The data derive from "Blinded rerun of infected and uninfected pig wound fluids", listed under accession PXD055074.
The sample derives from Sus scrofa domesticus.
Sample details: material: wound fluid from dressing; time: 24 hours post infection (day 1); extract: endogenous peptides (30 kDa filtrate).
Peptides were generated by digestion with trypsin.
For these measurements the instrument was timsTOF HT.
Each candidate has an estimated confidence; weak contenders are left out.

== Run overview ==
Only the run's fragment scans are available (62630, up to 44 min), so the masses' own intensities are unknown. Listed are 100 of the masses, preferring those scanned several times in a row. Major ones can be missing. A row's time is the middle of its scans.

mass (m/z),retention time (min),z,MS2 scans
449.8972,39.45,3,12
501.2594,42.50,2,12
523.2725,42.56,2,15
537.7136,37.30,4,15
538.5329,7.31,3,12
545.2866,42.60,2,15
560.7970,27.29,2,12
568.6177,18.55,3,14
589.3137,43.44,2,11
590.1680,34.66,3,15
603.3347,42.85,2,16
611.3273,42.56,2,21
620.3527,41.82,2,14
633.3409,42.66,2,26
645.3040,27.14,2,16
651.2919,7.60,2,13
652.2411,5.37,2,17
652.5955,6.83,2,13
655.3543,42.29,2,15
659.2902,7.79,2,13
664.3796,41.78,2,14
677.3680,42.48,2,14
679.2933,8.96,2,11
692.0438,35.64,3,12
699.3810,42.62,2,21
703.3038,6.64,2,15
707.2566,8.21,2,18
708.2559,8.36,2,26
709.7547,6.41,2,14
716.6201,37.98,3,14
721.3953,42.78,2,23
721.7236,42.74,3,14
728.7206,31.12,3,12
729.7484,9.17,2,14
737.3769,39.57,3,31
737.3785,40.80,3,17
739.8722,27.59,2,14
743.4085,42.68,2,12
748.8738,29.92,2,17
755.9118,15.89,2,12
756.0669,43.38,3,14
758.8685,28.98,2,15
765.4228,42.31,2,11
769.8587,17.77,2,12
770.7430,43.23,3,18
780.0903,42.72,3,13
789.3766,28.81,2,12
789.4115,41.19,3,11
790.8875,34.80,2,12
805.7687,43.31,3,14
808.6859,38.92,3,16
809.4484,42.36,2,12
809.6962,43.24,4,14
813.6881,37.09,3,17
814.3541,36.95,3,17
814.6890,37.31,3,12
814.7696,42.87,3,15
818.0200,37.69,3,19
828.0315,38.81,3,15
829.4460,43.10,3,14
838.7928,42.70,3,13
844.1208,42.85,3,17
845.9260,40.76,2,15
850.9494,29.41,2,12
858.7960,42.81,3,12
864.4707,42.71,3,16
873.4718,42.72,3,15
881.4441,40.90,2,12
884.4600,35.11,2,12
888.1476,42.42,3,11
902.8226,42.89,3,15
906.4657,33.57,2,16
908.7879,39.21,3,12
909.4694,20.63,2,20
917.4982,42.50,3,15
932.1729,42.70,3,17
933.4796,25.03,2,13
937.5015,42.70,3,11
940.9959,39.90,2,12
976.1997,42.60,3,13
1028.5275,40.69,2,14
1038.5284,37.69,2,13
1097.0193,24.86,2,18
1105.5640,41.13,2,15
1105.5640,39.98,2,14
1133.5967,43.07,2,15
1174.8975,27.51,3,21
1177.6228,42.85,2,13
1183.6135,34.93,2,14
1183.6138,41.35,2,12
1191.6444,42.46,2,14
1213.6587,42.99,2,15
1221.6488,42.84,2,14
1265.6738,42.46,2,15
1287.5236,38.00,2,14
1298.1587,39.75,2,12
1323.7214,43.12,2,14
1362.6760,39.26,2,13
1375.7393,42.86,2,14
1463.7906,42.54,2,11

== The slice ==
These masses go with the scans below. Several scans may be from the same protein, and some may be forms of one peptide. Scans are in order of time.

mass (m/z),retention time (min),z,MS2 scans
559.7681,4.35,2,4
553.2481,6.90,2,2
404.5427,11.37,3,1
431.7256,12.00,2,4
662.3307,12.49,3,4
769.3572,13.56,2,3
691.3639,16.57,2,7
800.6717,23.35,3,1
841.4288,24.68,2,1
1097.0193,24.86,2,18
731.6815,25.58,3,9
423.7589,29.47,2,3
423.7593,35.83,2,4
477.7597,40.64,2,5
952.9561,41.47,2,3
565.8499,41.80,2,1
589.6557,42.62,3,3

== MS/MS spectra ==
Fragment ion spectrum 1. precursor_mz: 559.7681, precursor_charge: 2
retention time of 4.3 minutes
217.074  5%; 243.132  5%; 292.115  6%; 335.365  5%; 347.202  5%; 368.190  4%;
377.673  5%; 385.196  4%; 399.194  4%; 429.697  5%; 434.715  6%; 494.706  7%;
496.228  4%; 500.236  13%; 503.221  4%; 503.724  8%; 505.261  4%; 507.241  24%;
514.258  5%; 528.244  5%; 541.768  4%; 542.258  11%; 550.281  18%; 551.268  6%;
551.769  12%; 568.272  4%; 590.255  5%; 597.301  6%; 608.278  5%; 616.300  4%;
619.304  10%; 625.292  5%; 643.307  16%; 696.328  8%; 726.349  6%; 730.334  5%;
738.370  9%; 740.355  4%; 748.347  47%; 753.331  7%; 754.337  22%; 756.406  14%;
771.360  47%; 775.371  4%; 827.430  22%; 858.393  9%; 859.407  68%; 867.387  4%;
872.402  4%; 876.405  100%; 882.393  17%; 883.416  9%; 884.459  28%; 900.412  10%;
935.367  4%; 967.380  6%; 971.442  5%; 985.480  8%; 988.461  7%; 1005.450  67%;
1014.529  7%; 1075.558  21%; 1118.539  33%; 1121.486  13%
Peak annotations: 292.115: y3; 619.304: y6; 748.347: y7; 876.405: y8; 1005.450: y9; 503.221: y9^2; 243.132: b2; 500.236: b4; 827.430: b7; 884.459: b8; 507.241: b9^2; 730.334: y7-H2O; 858.393: y8-H2O; 429.697: y8-H2O^2; 494.706: y9-NH3^2; 738.370: b6-H2O; 1118.539: p; 514.258: int. QEKQ
Rank 1: IEQEKQAGES 0.99
From: Thymosin beta-4 (TMSB4, Q95274)

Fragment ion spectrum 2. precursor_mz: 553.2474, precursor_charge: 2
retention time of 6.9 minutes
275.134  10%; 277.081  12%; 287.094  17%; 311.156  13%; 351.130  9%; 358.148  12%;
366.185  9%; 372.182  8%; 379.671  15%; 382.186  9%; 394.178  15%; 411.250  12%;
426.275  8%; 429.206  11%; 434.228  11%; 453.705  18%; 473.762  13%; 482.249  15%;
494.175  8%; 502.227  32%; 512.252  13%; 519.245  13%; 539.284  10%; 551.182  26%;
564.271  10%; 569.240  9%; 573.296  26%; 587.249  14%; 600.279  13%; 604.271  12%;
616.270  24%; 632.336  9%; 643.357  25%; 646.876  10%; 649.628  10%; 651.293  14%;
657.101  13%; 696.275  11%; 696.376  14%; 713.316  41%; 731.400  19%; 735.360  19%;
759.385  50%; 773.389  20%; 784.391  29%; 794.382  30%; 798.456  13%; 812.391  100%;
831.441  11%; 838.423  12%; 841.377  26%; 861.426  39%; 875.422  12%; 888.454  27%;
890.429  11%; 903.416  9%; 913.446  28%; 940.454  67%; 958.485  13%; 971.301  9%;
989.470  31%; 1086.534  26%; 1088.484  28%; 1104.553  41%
Peak annotations: 604.271: y5; 861.426: y7; 502.227: b4; 713.316: b6; 812.391: b7; 940.454: b8; 277.081: y2-NH3; 587.249: y5-NH3; 696.376: y6-CH4SO; 372.182: y6-NH3^2; 794.382: b7-H2O; 784.391: a7
Rank 1: DETRPNVQM(+15.99) 0.98
From: NmrA-like family domain-containing protein 1 (LOC110256379, A0A8D1A0W0)

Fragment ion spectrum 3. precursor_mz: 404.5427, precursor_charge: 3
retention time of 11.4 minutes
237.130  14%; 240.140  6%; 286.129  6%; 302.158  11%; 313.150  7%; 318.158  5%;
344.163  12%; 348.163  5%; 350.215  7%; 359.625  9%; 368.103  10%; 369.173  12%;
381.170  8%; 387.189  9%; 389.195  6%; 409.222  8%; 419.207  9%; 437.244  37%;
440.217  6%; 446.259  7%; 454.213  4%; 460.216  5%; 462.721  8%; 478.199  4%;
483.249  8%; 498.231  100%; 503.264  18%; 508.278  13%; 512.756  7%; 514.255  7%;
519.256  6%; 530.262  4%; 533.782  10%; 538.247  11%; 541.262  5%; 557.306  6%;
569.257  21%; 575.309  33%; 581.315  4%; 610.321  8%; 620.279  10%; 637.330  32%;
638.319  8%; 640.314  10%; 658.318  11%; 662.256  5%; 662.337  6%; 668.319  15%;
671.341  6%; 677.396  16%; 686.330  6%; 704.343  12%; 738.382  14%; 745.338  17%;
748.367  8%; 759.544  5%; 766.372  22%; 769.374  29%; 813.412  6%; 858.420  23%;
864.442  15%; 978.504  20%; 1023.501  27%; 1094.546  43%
Peak annotations: 446.259: y4; 575.309: y5; 704.343: y6; 237.130: b2; 350.215: b3; 437.244: b4; 508.278: b5; 637.330: b6; 766.372: b7; 1023.501: b9; 1094.546: b10; 686.330: y6-H2O; 344.163: y6-NH3^2; 748.367: b7-H2O; 369.173: int. EEK-H2O; 387.189: int. EEK
Rank 1: VHLSAEEKEAV 0.99
From: Hemoglobin subunit beta (HBB, P02067) (or a close relative)

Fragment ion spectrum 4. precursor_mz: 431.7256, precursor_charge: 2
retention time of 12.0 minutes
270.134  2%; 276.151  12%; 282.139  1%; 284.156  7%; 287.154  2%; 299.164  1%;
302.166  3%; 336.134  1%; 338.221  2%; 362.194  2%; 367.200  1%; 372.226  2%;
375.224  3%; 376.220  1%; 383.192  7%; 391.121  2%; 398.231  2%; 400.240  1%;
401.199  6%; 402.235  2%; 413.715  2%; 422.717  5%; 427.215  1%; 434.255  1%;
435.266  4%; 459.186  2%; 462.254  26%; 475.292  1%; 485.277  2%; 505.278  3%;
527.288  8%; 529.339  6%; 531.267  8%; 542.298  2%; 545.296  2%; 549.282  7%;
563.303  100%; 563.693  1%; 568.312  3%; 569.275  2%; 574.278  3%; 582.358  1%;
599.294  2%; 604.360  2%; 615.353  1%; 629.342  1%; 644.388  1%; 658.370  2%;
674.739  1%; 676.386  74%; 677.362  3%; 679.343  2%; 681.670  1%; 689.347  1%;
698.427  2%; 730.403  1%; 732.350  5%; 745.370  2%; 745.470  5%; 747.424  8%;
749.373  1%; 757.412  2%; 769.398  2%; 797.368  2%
Peak annotations: 375.224: y3; 462.254: y4; 563.303: y5; 676.386: y6; 401.199: b4; 545.296: y5-H2O; 658.370: y6-H2O; 383.192: b4-H2O
Rank 1: GEITSEVK 0.95
From: Zinc finger CCCH-type containing 12B (ZC3H12B, A0A4X1VPU5)

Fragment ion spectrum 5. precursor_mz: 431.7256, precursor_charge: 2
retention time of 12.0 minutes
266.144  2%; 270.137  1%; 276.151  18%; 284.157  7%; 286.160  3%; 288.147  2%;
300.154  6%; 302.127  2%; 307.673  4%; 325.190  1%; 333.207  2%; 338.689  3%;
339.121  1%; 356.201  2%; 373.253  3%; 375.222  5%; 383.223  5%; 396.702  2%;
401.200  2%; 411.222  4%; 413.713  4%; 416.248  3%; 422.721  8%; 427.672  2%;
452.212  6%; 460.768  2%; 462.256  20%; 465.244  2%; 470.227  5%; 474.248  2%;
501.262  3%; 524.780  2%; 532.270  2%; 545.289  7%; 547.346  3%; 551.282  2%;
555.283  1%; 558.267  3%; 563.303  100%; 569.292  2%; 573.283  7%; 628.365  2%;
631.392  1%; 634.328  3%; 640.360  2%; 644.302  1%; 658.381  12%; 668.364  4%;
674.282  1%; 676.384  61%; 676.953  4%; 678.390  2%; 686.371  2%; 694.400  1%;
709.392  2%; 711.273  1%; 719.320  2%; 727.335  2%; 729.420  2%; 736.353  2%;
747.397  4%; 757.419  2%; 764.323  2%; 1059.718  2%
Same precursor as scan 4 and at about the same time. The peaks in common include that scan's b4, y3, y4, y5 and y6.
Peak annotations: 375.222: y3; 462.256: y4; 563.303: y5; 676.384: y6; 300.154: b3; 401.200: b4; 545.289: y5-H2O; 658.381: y6-H2O; 470.227: b5-H2O; 422.721: p-H2O^2
Rank 1: GEITSEVK 0.95
From: Zinc finger CCCH-type containing 12B (ZC3H12B, A0A4X1VPU5)

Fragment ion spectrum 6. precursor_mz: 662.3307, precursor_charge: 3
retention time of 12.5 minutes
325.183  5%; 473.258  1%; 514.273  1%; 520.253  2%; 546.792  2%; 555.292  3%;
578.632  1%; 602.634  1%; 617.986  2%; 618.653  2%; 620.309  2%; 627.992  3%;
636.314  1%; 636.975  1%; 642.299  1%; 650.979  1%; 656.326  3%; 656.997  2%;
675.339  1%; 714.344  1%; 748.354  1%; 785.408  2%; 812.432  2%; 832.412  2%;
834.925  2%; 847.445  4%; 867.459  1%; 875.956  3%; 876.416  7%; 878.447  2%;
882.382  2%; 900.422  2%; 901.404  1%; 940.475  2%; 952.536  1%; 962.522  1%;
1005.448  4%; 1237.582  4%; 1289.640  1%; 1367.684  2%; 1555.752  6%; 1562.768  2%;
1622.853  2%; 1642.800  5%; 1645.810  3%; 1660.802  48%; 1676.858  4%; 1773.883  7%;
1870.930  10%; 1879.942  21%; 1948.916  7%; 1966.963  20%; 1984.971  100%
Compared with scan 1, the neutral mass is about 866.45 Da heavier. The peaks in common include that scan's y7, y8 and y9. Moved by the same mass, divided by the ion's charge: that scan's b9^2 to 940.475 (b17^2 here).
Peak annotations: 748.354: y7; 876.416: y8; 1005.448: y9; 1660.802: y15; 1773.883: y16; 1870.930: y17; 325.183: b3; 867.459: b8; 555.292: b10^2; 1622.853: b14; 847.445: b15^2; 875.956: b16^2; 1879.942: b17; 940.475: b17^2; 1642.800: y15-H2O; 878.447: y16-H2O^2; 962.522: b9-H2O; 546.792: b10-NH3^2; 675.339: b12-NH3^2; 1676.858: b15-NH3; 656.326: p-H2O^3
Rank 1: NPLPSKETIEQEKQAGES 0.99
From: Thymosin beta-4 (TMSB4, Q95274)

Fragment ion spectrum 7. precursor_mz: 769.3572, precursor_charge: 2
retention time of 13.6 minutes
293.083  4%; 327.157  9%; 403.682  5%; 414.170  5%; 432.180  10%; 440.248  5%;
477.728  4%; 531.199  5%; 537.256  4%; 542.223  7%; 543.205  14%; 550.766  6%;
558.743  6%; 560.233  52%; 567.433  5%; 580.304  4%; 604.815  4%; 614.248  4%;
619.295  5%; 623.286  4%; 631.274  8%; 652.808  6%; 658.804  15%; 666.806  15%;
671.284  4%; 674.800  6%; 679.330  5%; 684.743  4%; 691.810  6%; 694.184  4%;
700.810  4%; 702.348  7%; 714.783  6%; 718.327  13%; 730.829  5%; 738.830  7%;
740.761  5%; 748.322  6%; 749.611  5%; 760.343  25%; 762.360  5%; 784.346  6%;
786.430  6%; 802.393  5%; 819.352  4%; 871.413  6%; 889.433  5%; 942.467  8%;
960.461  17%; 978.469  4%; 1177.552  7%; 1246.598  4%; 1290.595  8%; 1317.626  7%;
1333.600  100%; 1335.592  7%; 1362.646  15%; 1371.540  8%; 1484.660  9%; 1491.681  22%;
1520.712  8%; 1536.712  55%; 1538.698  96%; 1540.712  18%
Peak annotations: 560.233: y5; 631.274: y6; 819.352: y8; 978.469: b11; 542.223: y5-H2O; 543.205: y5-NH3; 614.248: y6-NH3; 440.248: b5-H2O; 802.393: b9-H2O; 889.433: b10-H2O; 960.461: b11-H2O; 760.343: p-H2O^2
Rank 1: SAVSISSSTSAPSDNQ 0.60
From: Apolipoprotein E (APOE, P18650), if the peptide is right

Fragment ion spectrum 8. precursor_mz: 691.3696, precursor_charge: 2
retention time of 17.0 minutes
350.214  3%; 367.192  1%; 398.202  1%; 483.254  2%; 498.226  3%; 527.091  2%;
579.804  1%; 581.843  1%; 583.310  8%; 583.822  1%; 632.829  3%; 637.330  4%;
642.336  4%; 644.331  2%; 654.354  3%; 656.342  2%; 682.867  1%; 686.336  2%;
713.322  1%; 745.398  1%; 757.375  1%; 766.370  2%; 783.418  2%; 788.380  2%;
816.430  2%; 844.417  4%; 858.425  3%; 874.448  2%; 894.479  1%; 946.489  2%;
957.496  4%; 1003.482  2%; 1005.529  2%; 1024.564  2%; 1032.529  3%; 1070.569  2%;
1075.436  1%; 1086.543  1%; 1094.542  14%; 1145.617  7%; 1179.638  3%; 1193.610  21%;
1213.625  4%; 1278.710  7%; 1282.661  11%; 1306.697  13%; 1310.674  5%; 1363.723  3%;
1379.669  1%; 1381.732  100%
Relative to scan 3, the neutral mass is about 170.12 Da heavier. Recurring here: scan 3's b3, b6, b7 and b10. Moved by the same mass: that scan's b9 to 1193.610 (b11 here), y6 to 874.448 (y8 here).
Peak annotations: 745.398: y7; 874.448: y8; 1032.529: y10; 1145.617: y11; 1282.661: y12; 350.214: b3; 637.330: b6; 766.370: b7; 1094.542: b10; 1193.610: b11; 1306.697: b12; 632.829: y12-H2O^2; 1381.732: p
Rank 1: VHLSAEEKEAVLG 0.99
From: Hemoglobin subunit beta (HBB, P02067) (or a close relative)

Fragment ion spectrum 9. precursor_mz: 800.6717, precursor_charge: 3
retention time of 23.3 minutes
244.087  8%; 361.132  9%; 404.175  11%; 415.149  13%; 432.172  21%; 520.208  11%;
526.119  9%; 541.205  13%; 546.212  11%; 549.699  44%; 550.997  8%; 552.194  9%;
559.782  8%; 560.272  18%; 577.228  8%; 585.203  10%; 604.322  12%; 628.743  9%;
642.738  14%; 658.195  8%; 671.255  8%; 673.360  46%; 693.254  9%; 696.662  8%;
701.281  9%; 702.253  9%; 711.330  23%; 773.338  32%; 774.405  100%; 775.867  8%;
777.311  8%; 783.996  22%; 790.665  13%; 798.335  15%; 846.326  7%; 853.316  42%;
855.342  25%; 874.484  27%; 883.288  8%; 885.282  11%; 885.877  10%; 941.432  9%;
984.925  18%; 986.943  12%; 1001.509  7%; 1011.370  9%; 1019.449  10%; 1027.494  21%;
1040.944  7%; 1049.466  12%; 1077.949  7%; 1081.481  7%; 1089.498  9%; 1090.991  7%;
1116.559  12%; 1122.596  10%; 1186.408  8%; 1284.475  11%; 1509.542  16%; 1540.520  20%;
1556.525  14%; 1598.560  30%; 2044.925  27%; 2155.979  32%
Peak annotations: 560.272: y4; 673.360: y5; 774.405: y6; 1116.559: y9; 941.432: y16^2; 984.925: y17^2; 1049.466: y18^2; 1077.949: y19^2; 432.172: b5; 1284.475: b13; 1040.944: y18-NH3^2; 1509.542: b15-H2O; 404.175: a5
Rank 1: SASGESGEM(+15.99)M(+15.99)EGVDQVTLYSYK 0.90
From: Inter-alpha-trypsin inhibitor heavy chain H2 (A0A480SNX9)

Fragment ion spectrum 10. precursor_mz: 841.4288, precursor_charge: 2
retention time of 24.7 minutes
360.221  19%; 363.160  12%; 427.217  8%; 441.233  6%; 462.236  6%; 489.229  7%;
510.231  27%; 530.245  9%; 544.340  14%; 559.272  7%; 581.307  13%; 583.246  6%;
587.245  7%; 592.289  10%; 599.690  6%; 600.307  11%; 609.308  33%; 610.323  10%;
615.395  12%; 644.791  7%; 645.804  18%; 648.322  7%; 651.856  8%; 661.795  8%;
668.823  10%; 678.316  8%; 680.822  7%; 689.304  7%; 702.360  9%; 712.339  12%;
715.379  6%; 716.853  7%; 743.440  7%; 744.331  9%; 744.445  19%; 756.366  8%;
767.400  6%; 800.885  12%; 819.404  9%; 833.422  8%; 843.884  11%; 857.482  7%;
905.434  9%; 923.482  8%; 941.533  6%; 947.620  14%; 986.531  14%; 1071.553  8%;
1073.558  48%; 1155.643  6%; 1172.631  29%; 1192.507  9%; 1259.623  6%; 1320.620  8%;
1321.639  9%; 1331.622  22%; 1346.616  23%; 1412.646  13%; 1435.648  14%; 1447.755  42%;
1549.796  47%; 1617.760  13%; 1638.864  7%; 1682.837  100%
Peak annotations: 360.221: y3; 544.340: y5; 743.440: y7; 857.482: y8; 986.531: y9; 1073.558: y10; 1172.631: y11; 1447.755: y13; 363.160: b3; 510.231: b4; 609.308: b5; 1549.796: b14; 715.379: y13-H2O^2; 678.316: b6-H2O; 1192.507: b11-NH3; 716.853: b13-H2O^2; 581.307: a5; 462.236: int. SQFV
Rank 1: FSQFVSENQAALKVN 0.99
From: NmrA-like family domain-containing protein 1 (LOC110256379, A0A8D1A0W0)

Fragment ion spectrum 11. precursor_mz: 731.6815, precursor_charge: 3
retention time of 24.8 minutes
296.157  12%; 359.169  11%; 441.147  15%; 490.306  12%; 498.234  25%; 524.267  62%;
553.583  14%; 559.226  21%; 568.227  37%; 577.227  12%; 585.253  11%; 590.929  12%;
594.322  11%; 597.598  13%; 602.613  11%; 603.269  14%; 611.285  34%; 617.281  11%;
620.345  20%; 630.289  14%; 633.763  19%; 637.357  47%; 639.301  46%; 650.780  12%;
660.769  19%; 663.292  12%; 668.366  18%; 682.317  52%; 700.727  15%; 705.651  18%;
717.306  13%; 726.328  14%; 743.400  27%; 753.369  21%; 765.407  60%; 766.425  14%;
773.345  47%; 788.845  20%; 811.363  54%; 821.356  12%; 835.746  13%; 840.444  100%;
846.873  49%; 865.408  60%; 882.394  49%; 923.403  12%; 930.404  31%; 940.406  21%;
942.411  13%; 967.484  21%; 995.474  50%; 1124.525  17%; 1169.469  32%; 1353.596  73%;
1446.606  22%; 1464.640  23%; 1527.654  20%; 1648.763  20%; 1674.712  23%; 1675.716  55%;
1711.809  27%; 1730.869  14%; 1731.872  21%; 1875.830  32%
Peak annotations: 743.400: y7; 840.444: y8; 594.322: b6; 995.474: b10; 1124.525: b11; 1353.596: b13; 1648.763: b16; 967.484: a10
Rank 1: ALPPNTSNAEENDPPTVELQG 0.90
From: Coagulation factor XIII A chain (F13A1, A0A8D0SF31)

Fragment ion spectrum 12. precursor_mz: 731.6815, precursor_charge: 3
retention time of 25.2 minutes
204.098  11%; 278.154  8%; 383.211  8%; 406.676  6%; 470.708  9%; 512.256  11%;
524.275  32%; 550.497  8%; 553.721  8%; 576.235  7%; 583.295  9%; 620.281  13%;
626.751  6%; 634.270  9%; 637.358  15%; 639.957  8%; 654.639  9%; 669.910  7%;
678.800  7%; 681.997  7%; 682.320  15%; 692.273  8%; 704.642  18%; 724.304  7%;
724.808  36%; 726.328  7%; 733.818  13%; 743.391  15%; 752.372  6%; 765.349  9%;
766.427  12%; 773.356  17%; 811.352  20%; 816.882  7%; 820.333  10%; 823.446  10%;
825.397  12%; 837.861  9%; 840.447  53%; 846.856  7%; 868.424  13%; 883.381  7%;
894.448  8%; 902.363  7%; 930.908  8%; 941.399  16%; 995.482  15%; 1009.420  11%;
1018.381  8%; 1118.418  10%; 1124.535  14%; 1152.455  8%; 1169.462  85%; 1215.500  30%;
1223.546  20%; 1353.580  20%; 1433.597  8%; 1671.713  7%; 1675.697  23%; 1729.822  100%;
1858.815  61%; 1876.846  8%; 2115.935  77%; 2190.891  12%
The same precursor as scan 11 and at about the same time. Shared peaks include that scan's b10, b11, b13, y7 and y8.
Peak annotations: 204.098: y2; 743.391: y7; 840.447: y8; 995.482: b10; 1124.535: b11; 1353.580: b13; 1876.846: b18; 1433.597: b14-NH3; 1729.822: b17-H2O; 1858.815: b18-H2O; 524.275: int. PPTVE; 637.358: int. PPTVEL
Rank 1: ALPPNTSNAEENDPPTVELQG 0.90
From: Coagulation factor XIII A chain (F13A1, A0A8D0SF31)

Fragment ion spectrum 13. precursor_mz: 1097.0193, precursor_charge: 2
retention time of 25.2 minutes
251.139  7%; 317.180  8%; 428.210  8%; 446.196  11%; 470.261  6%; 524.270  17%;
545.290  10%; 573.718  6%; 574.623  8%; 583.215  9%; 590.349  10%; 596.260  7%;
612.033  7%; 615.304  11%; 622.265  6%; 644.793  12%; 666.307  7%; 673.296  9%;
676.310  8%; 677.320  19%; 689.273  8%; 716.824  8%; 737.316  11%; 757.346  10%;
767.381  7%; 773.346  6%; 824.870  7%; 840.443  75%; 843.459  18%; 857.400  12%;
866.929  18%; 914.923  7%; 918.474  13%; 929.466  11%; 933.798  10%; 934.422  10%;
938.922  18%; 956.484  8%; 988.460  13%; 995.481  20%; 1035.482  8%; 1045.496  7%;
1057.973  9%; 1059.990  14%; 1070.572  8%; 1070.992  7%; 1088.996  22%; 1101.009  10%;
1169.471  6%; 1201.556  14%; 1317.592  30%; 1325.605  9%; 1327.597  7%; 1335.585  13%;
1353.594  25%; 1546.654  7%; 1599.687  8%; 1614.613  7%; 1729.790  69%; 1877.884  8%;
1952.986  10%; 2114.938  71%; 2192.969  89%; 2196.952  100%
Same neutral mass as scan 11, in a different charge state and at about the same time. Recurring here: scan 11's b10, b13 and y8.
Peak annotations: 317.180: y3; 545.290: y5; 840.443: y8; 1327.597: y12; 1599.687: y15; 995.481: b10; 1353.594: b13; 428.210: y4-H2O; 1335.585: b13-H2O; 1729.790: b17-H2O; 470.261: int. VELQ; 524.270: int. PPTVE
Rank 1: ALPPNTSNAEENDPPTVELQG 0.90
From: Coagulation factor XIII A chain (F13A1, A0A8D0SF31)

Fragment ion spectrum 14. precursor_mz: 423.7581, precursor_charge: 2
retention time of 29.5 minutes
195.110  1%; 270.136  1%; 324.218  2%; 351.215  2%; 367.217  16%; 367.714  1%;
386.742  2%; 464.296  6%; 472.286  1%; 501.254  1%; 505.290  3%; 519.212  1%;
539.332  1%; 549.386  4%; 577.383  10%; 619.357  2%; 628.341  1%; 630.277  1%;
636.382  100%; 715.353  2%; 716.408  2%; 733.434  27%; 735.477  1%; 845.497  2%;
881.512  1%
Peak annotations: 539.332: y5; 636.382: y6; 733.434: y7; 367.217: y7^2; 464.296: b4; 577.383: b5; 619.357: y6-NH3; 716.408: y7-NH3; 549.386: a5; 351.215: int. PPR
Rank 1: LPPRIPPG 0.99
From: Antibacterial protein PR-39 (PR39, P80054)

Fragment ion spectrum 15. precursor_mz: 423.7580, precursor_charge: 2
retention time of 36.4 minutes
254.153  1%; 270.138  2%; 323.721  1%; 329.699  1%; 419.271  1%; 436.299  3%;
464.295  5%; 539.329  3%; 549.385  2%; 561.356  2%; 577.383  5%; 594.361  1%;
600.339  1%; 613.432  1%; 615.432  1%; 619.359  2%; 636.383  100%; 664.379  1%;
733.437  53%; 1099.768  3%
The same precursor as scan 14, but 7 min later. The peaks in common include that scan's b4, b5, y5, y6 and y7.
Peak annotations: 539.329: y5; 636.383: y6; 733.437: y7; 464.295: b4; 577.383: b5; 619.359: y6-NH3; 549.385: a5
Rank 1: LPPRIPPG 0.99
From: Antibacterial protein PR-39 (PR39, P80054)

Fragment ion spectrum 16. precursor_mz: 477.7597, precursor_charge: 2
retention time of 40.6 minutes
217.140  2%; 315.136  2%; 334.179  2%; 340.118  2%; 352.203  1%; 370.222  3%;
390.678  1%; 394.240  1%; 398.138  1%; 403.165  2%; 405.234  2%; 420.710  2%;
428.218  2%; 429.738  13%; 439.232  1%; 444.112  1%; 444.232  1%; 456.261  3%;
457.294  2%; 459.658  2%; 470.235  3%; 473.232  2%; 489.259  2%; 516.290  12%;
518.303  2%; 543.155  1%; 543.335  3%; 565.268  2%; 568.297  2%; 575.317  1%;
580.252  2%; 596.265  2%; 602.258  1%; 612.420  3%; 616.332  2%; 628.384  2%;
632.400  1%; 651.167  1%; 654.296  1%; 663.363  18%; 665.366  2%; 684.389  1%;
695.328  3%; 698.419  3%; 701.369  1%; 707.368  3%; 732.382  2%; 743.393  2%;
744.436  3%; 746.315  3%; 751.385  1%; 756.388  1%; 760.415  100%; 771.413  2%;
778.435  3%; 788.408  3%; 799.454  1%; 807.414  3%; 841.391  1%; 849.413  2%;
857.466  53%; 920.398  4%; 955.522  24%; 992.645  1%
Peak annotations: 516.290: y4; 663.363: y5; 760.415: y6; 857.466: y7; 439.232: b4; 352.203: y3-NH3; 743.393: y6-NH3; 568.297: b5-H2O
Rank 1: PPPFFPPR 0.95
From: Antibacterial protein PR-39 (PR39, P80054)

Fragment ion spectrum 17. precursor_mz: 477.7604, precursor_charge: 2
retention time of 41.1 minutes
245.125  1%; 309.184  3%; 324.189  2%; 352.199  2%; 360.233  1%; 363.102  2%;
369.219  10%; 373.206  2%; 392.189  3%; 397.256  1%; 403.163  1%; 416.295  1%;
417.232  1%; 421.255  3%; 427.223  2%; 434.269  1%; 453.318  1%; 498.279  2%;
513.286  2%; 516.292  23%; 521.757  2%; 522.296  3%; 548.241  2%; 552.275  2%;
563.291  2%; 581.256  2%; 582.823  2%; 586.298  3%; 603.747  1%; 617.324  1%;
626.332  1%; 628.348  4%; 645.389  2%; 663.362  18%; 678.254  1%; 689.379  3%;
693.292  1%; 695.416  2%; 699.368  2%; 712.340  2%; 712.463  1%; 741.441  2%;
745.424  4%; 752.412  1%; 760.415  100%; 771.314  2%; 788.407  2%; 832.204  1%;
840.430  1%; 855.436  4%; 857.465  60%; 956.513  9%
Same precursor as scan 16 and at about the same time. Recurring here: scan 16's y4, y5, y6 and y7.
Peak annotations: 369.219: y3; 516.292: y4; 663.362: y5; 760.415: y6; 857.465: y7; 586.298: b5; 352.199: y3-NH3; 498.279: y4-H2O; 840.430: y7-NH3
Rank 1: PPPFFPPR 0.99
From: Antibacterial protein PR-39 (PR39, P80054)

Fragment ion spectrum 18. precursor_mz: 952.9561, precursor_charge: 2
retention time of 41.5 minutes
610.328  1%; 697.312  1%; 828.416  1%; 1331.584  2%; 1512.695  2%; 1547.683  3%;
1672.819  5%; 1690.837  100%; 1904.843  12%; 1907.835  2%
Peak annotations: no assignments
Rank 1: unassigned

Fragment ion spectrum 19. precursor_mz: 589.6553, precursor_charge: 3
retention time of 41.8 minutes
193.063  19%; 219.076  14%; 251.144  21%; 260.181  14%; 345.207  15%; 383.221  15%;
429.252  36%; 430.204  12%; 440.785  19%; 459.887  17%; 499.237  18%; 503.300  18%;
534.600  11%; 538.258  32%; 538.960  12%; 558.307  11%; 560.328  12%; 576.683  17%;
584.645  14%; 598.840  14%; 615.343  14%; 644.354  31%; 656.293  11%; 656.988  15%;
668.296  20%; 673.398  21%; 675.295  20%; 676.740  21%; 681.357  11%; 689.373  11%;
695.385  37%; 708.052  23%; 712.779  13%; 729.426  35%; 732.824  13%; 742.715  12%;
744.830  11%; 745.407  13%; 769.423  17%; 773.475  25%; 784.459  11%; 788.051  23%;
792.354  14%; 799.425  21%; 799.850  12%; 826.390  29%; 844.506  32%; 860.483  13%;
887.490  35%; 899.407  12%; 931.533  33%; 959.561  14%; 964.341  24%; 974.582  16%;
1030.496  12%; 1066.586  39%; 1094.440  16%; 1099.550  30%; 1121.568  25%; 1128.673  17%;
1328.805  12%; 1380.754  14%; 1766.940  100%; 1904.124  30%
Peak annotations: 503.300: y4; 560.328: y5; 673.398: y6; 615.343: y11^2; 538.258: b5; 689.373: b13^2; 1766.940: p
Rank 1: HLSAEEKEAVLGLWGK 0.60
From: Hemoglobin subunit beta (HBB, P02067) (or a close relative), if the peptide is right

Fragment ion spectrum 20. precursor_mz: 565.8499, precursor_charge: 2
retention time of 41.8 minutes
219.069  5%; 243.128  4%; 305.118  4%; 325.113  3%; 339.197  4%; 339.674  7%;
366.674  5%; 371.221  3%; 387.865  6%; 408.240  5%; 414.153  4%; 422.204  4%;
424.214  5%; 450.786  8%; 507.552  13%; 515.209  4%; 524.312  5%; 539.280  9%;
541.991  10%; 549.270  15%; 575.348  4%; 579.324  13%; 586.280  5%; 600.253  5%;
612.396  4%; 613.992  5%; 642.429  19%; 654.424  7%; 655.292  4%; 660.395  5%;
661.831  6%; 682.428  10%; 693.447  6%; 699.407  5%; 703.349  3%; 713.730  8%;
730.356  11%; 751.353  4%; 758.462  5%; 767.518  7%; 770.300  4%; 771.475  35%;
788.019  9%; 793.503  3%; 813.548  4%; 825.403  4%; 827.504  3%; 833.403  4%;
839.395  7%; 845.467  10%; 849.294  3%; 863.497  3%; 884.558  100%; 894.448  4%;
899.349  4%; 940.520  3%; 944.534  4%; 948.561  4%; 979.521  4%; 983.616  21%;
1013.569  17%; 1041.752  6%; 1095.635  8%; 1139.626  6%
Peak annotations: 642.429: y6; 771.475: y7; 884.558: y8; 983.616: y9; 758.462: b6; 408.240: b7^2; 371.221: b6-NH3^2
Rank 1: FVIEIRGILA 0.99
From: Albumin (ALB, P08835)

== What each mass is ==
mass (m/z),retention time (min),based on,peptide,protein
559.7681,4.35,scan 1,IEQEKQAGES,TMSB4
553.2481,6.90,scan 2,DETRPNVQM(+15.99),NmrA-like family domain-containing protein 1 (A0A8D1A0W0)
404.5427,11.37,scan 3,VHLSAEEKEAV,HBB (or a close relative)
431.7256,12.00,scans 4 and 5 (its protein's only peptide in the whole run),GEITSEVK,ZC3H12B (rests on one peptide)
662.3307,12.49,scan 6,NPLPSKETIEQEKQAGES,TMSB4
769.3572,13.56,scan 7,SAVSISSSTSAPSDNQ (uncertain),"APOE, if the peptide is right"
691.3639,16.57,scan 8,VHLSAEEKEAVLG,HBB (or a close relative)
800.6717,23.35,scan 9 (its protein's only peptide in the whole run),SASGESGEM(+15.99)M(+15.99)EGVDQVTLYSYK,Inter-alpha-trypsin inhibitor heavy chain H2 (A0A480SNX9) (rests on one peptide)
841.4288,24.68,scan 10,FSQFVSENQAALKVN,NmrA-like family domain-containing protein 1 (A0A8D1A0W0)
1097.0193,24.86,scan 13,ALPPNTSNAEENDPPTVELQG,F13A1
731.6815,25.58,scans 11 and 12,ALPPNTSNAEENDPPTVELQG,F13A1
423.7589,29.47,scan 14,LPPRIPPG,PR39
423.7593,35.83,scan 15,LPPRIPPG,PR39
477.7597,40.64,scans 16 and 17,PPPFFPPR,PR39
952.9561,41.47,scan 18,unassigned,-
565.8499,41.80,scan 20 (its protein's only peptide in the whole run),FVIEIRGILA,ALB (rests on one peptide)
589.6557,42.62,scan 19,HLSAEEKEAVLGLWGK (uncertain),"HBB (or a close relative), if the peptide is right"

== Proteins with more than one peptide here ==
- Scans 1 and 6: 2 peptides of Thymosin beta-4 (TMSB4, Q95274). These scans cover residues 27-44 of its 44 residues.
- Scans 2 and 10: 2 peptides of NmrA-like family domain-containing protein 1 (LOC110256379, A0A8D1A0W0). These scans cover residues 38-46 and 285-299 of its 299 residues.
- Scans 3 and 8: 2 peptides of Hemoglobin subunit beta (HBB, P02067). These scans cover residues 2-14 of its 147 residues. Scan 19 may belong here too.
- Scans 14, 15, 16 and 17: 2 peptides of Antibacterial protein PR-39 (PR39, P80054). These scans cover residues 144-159 of its 172 residues.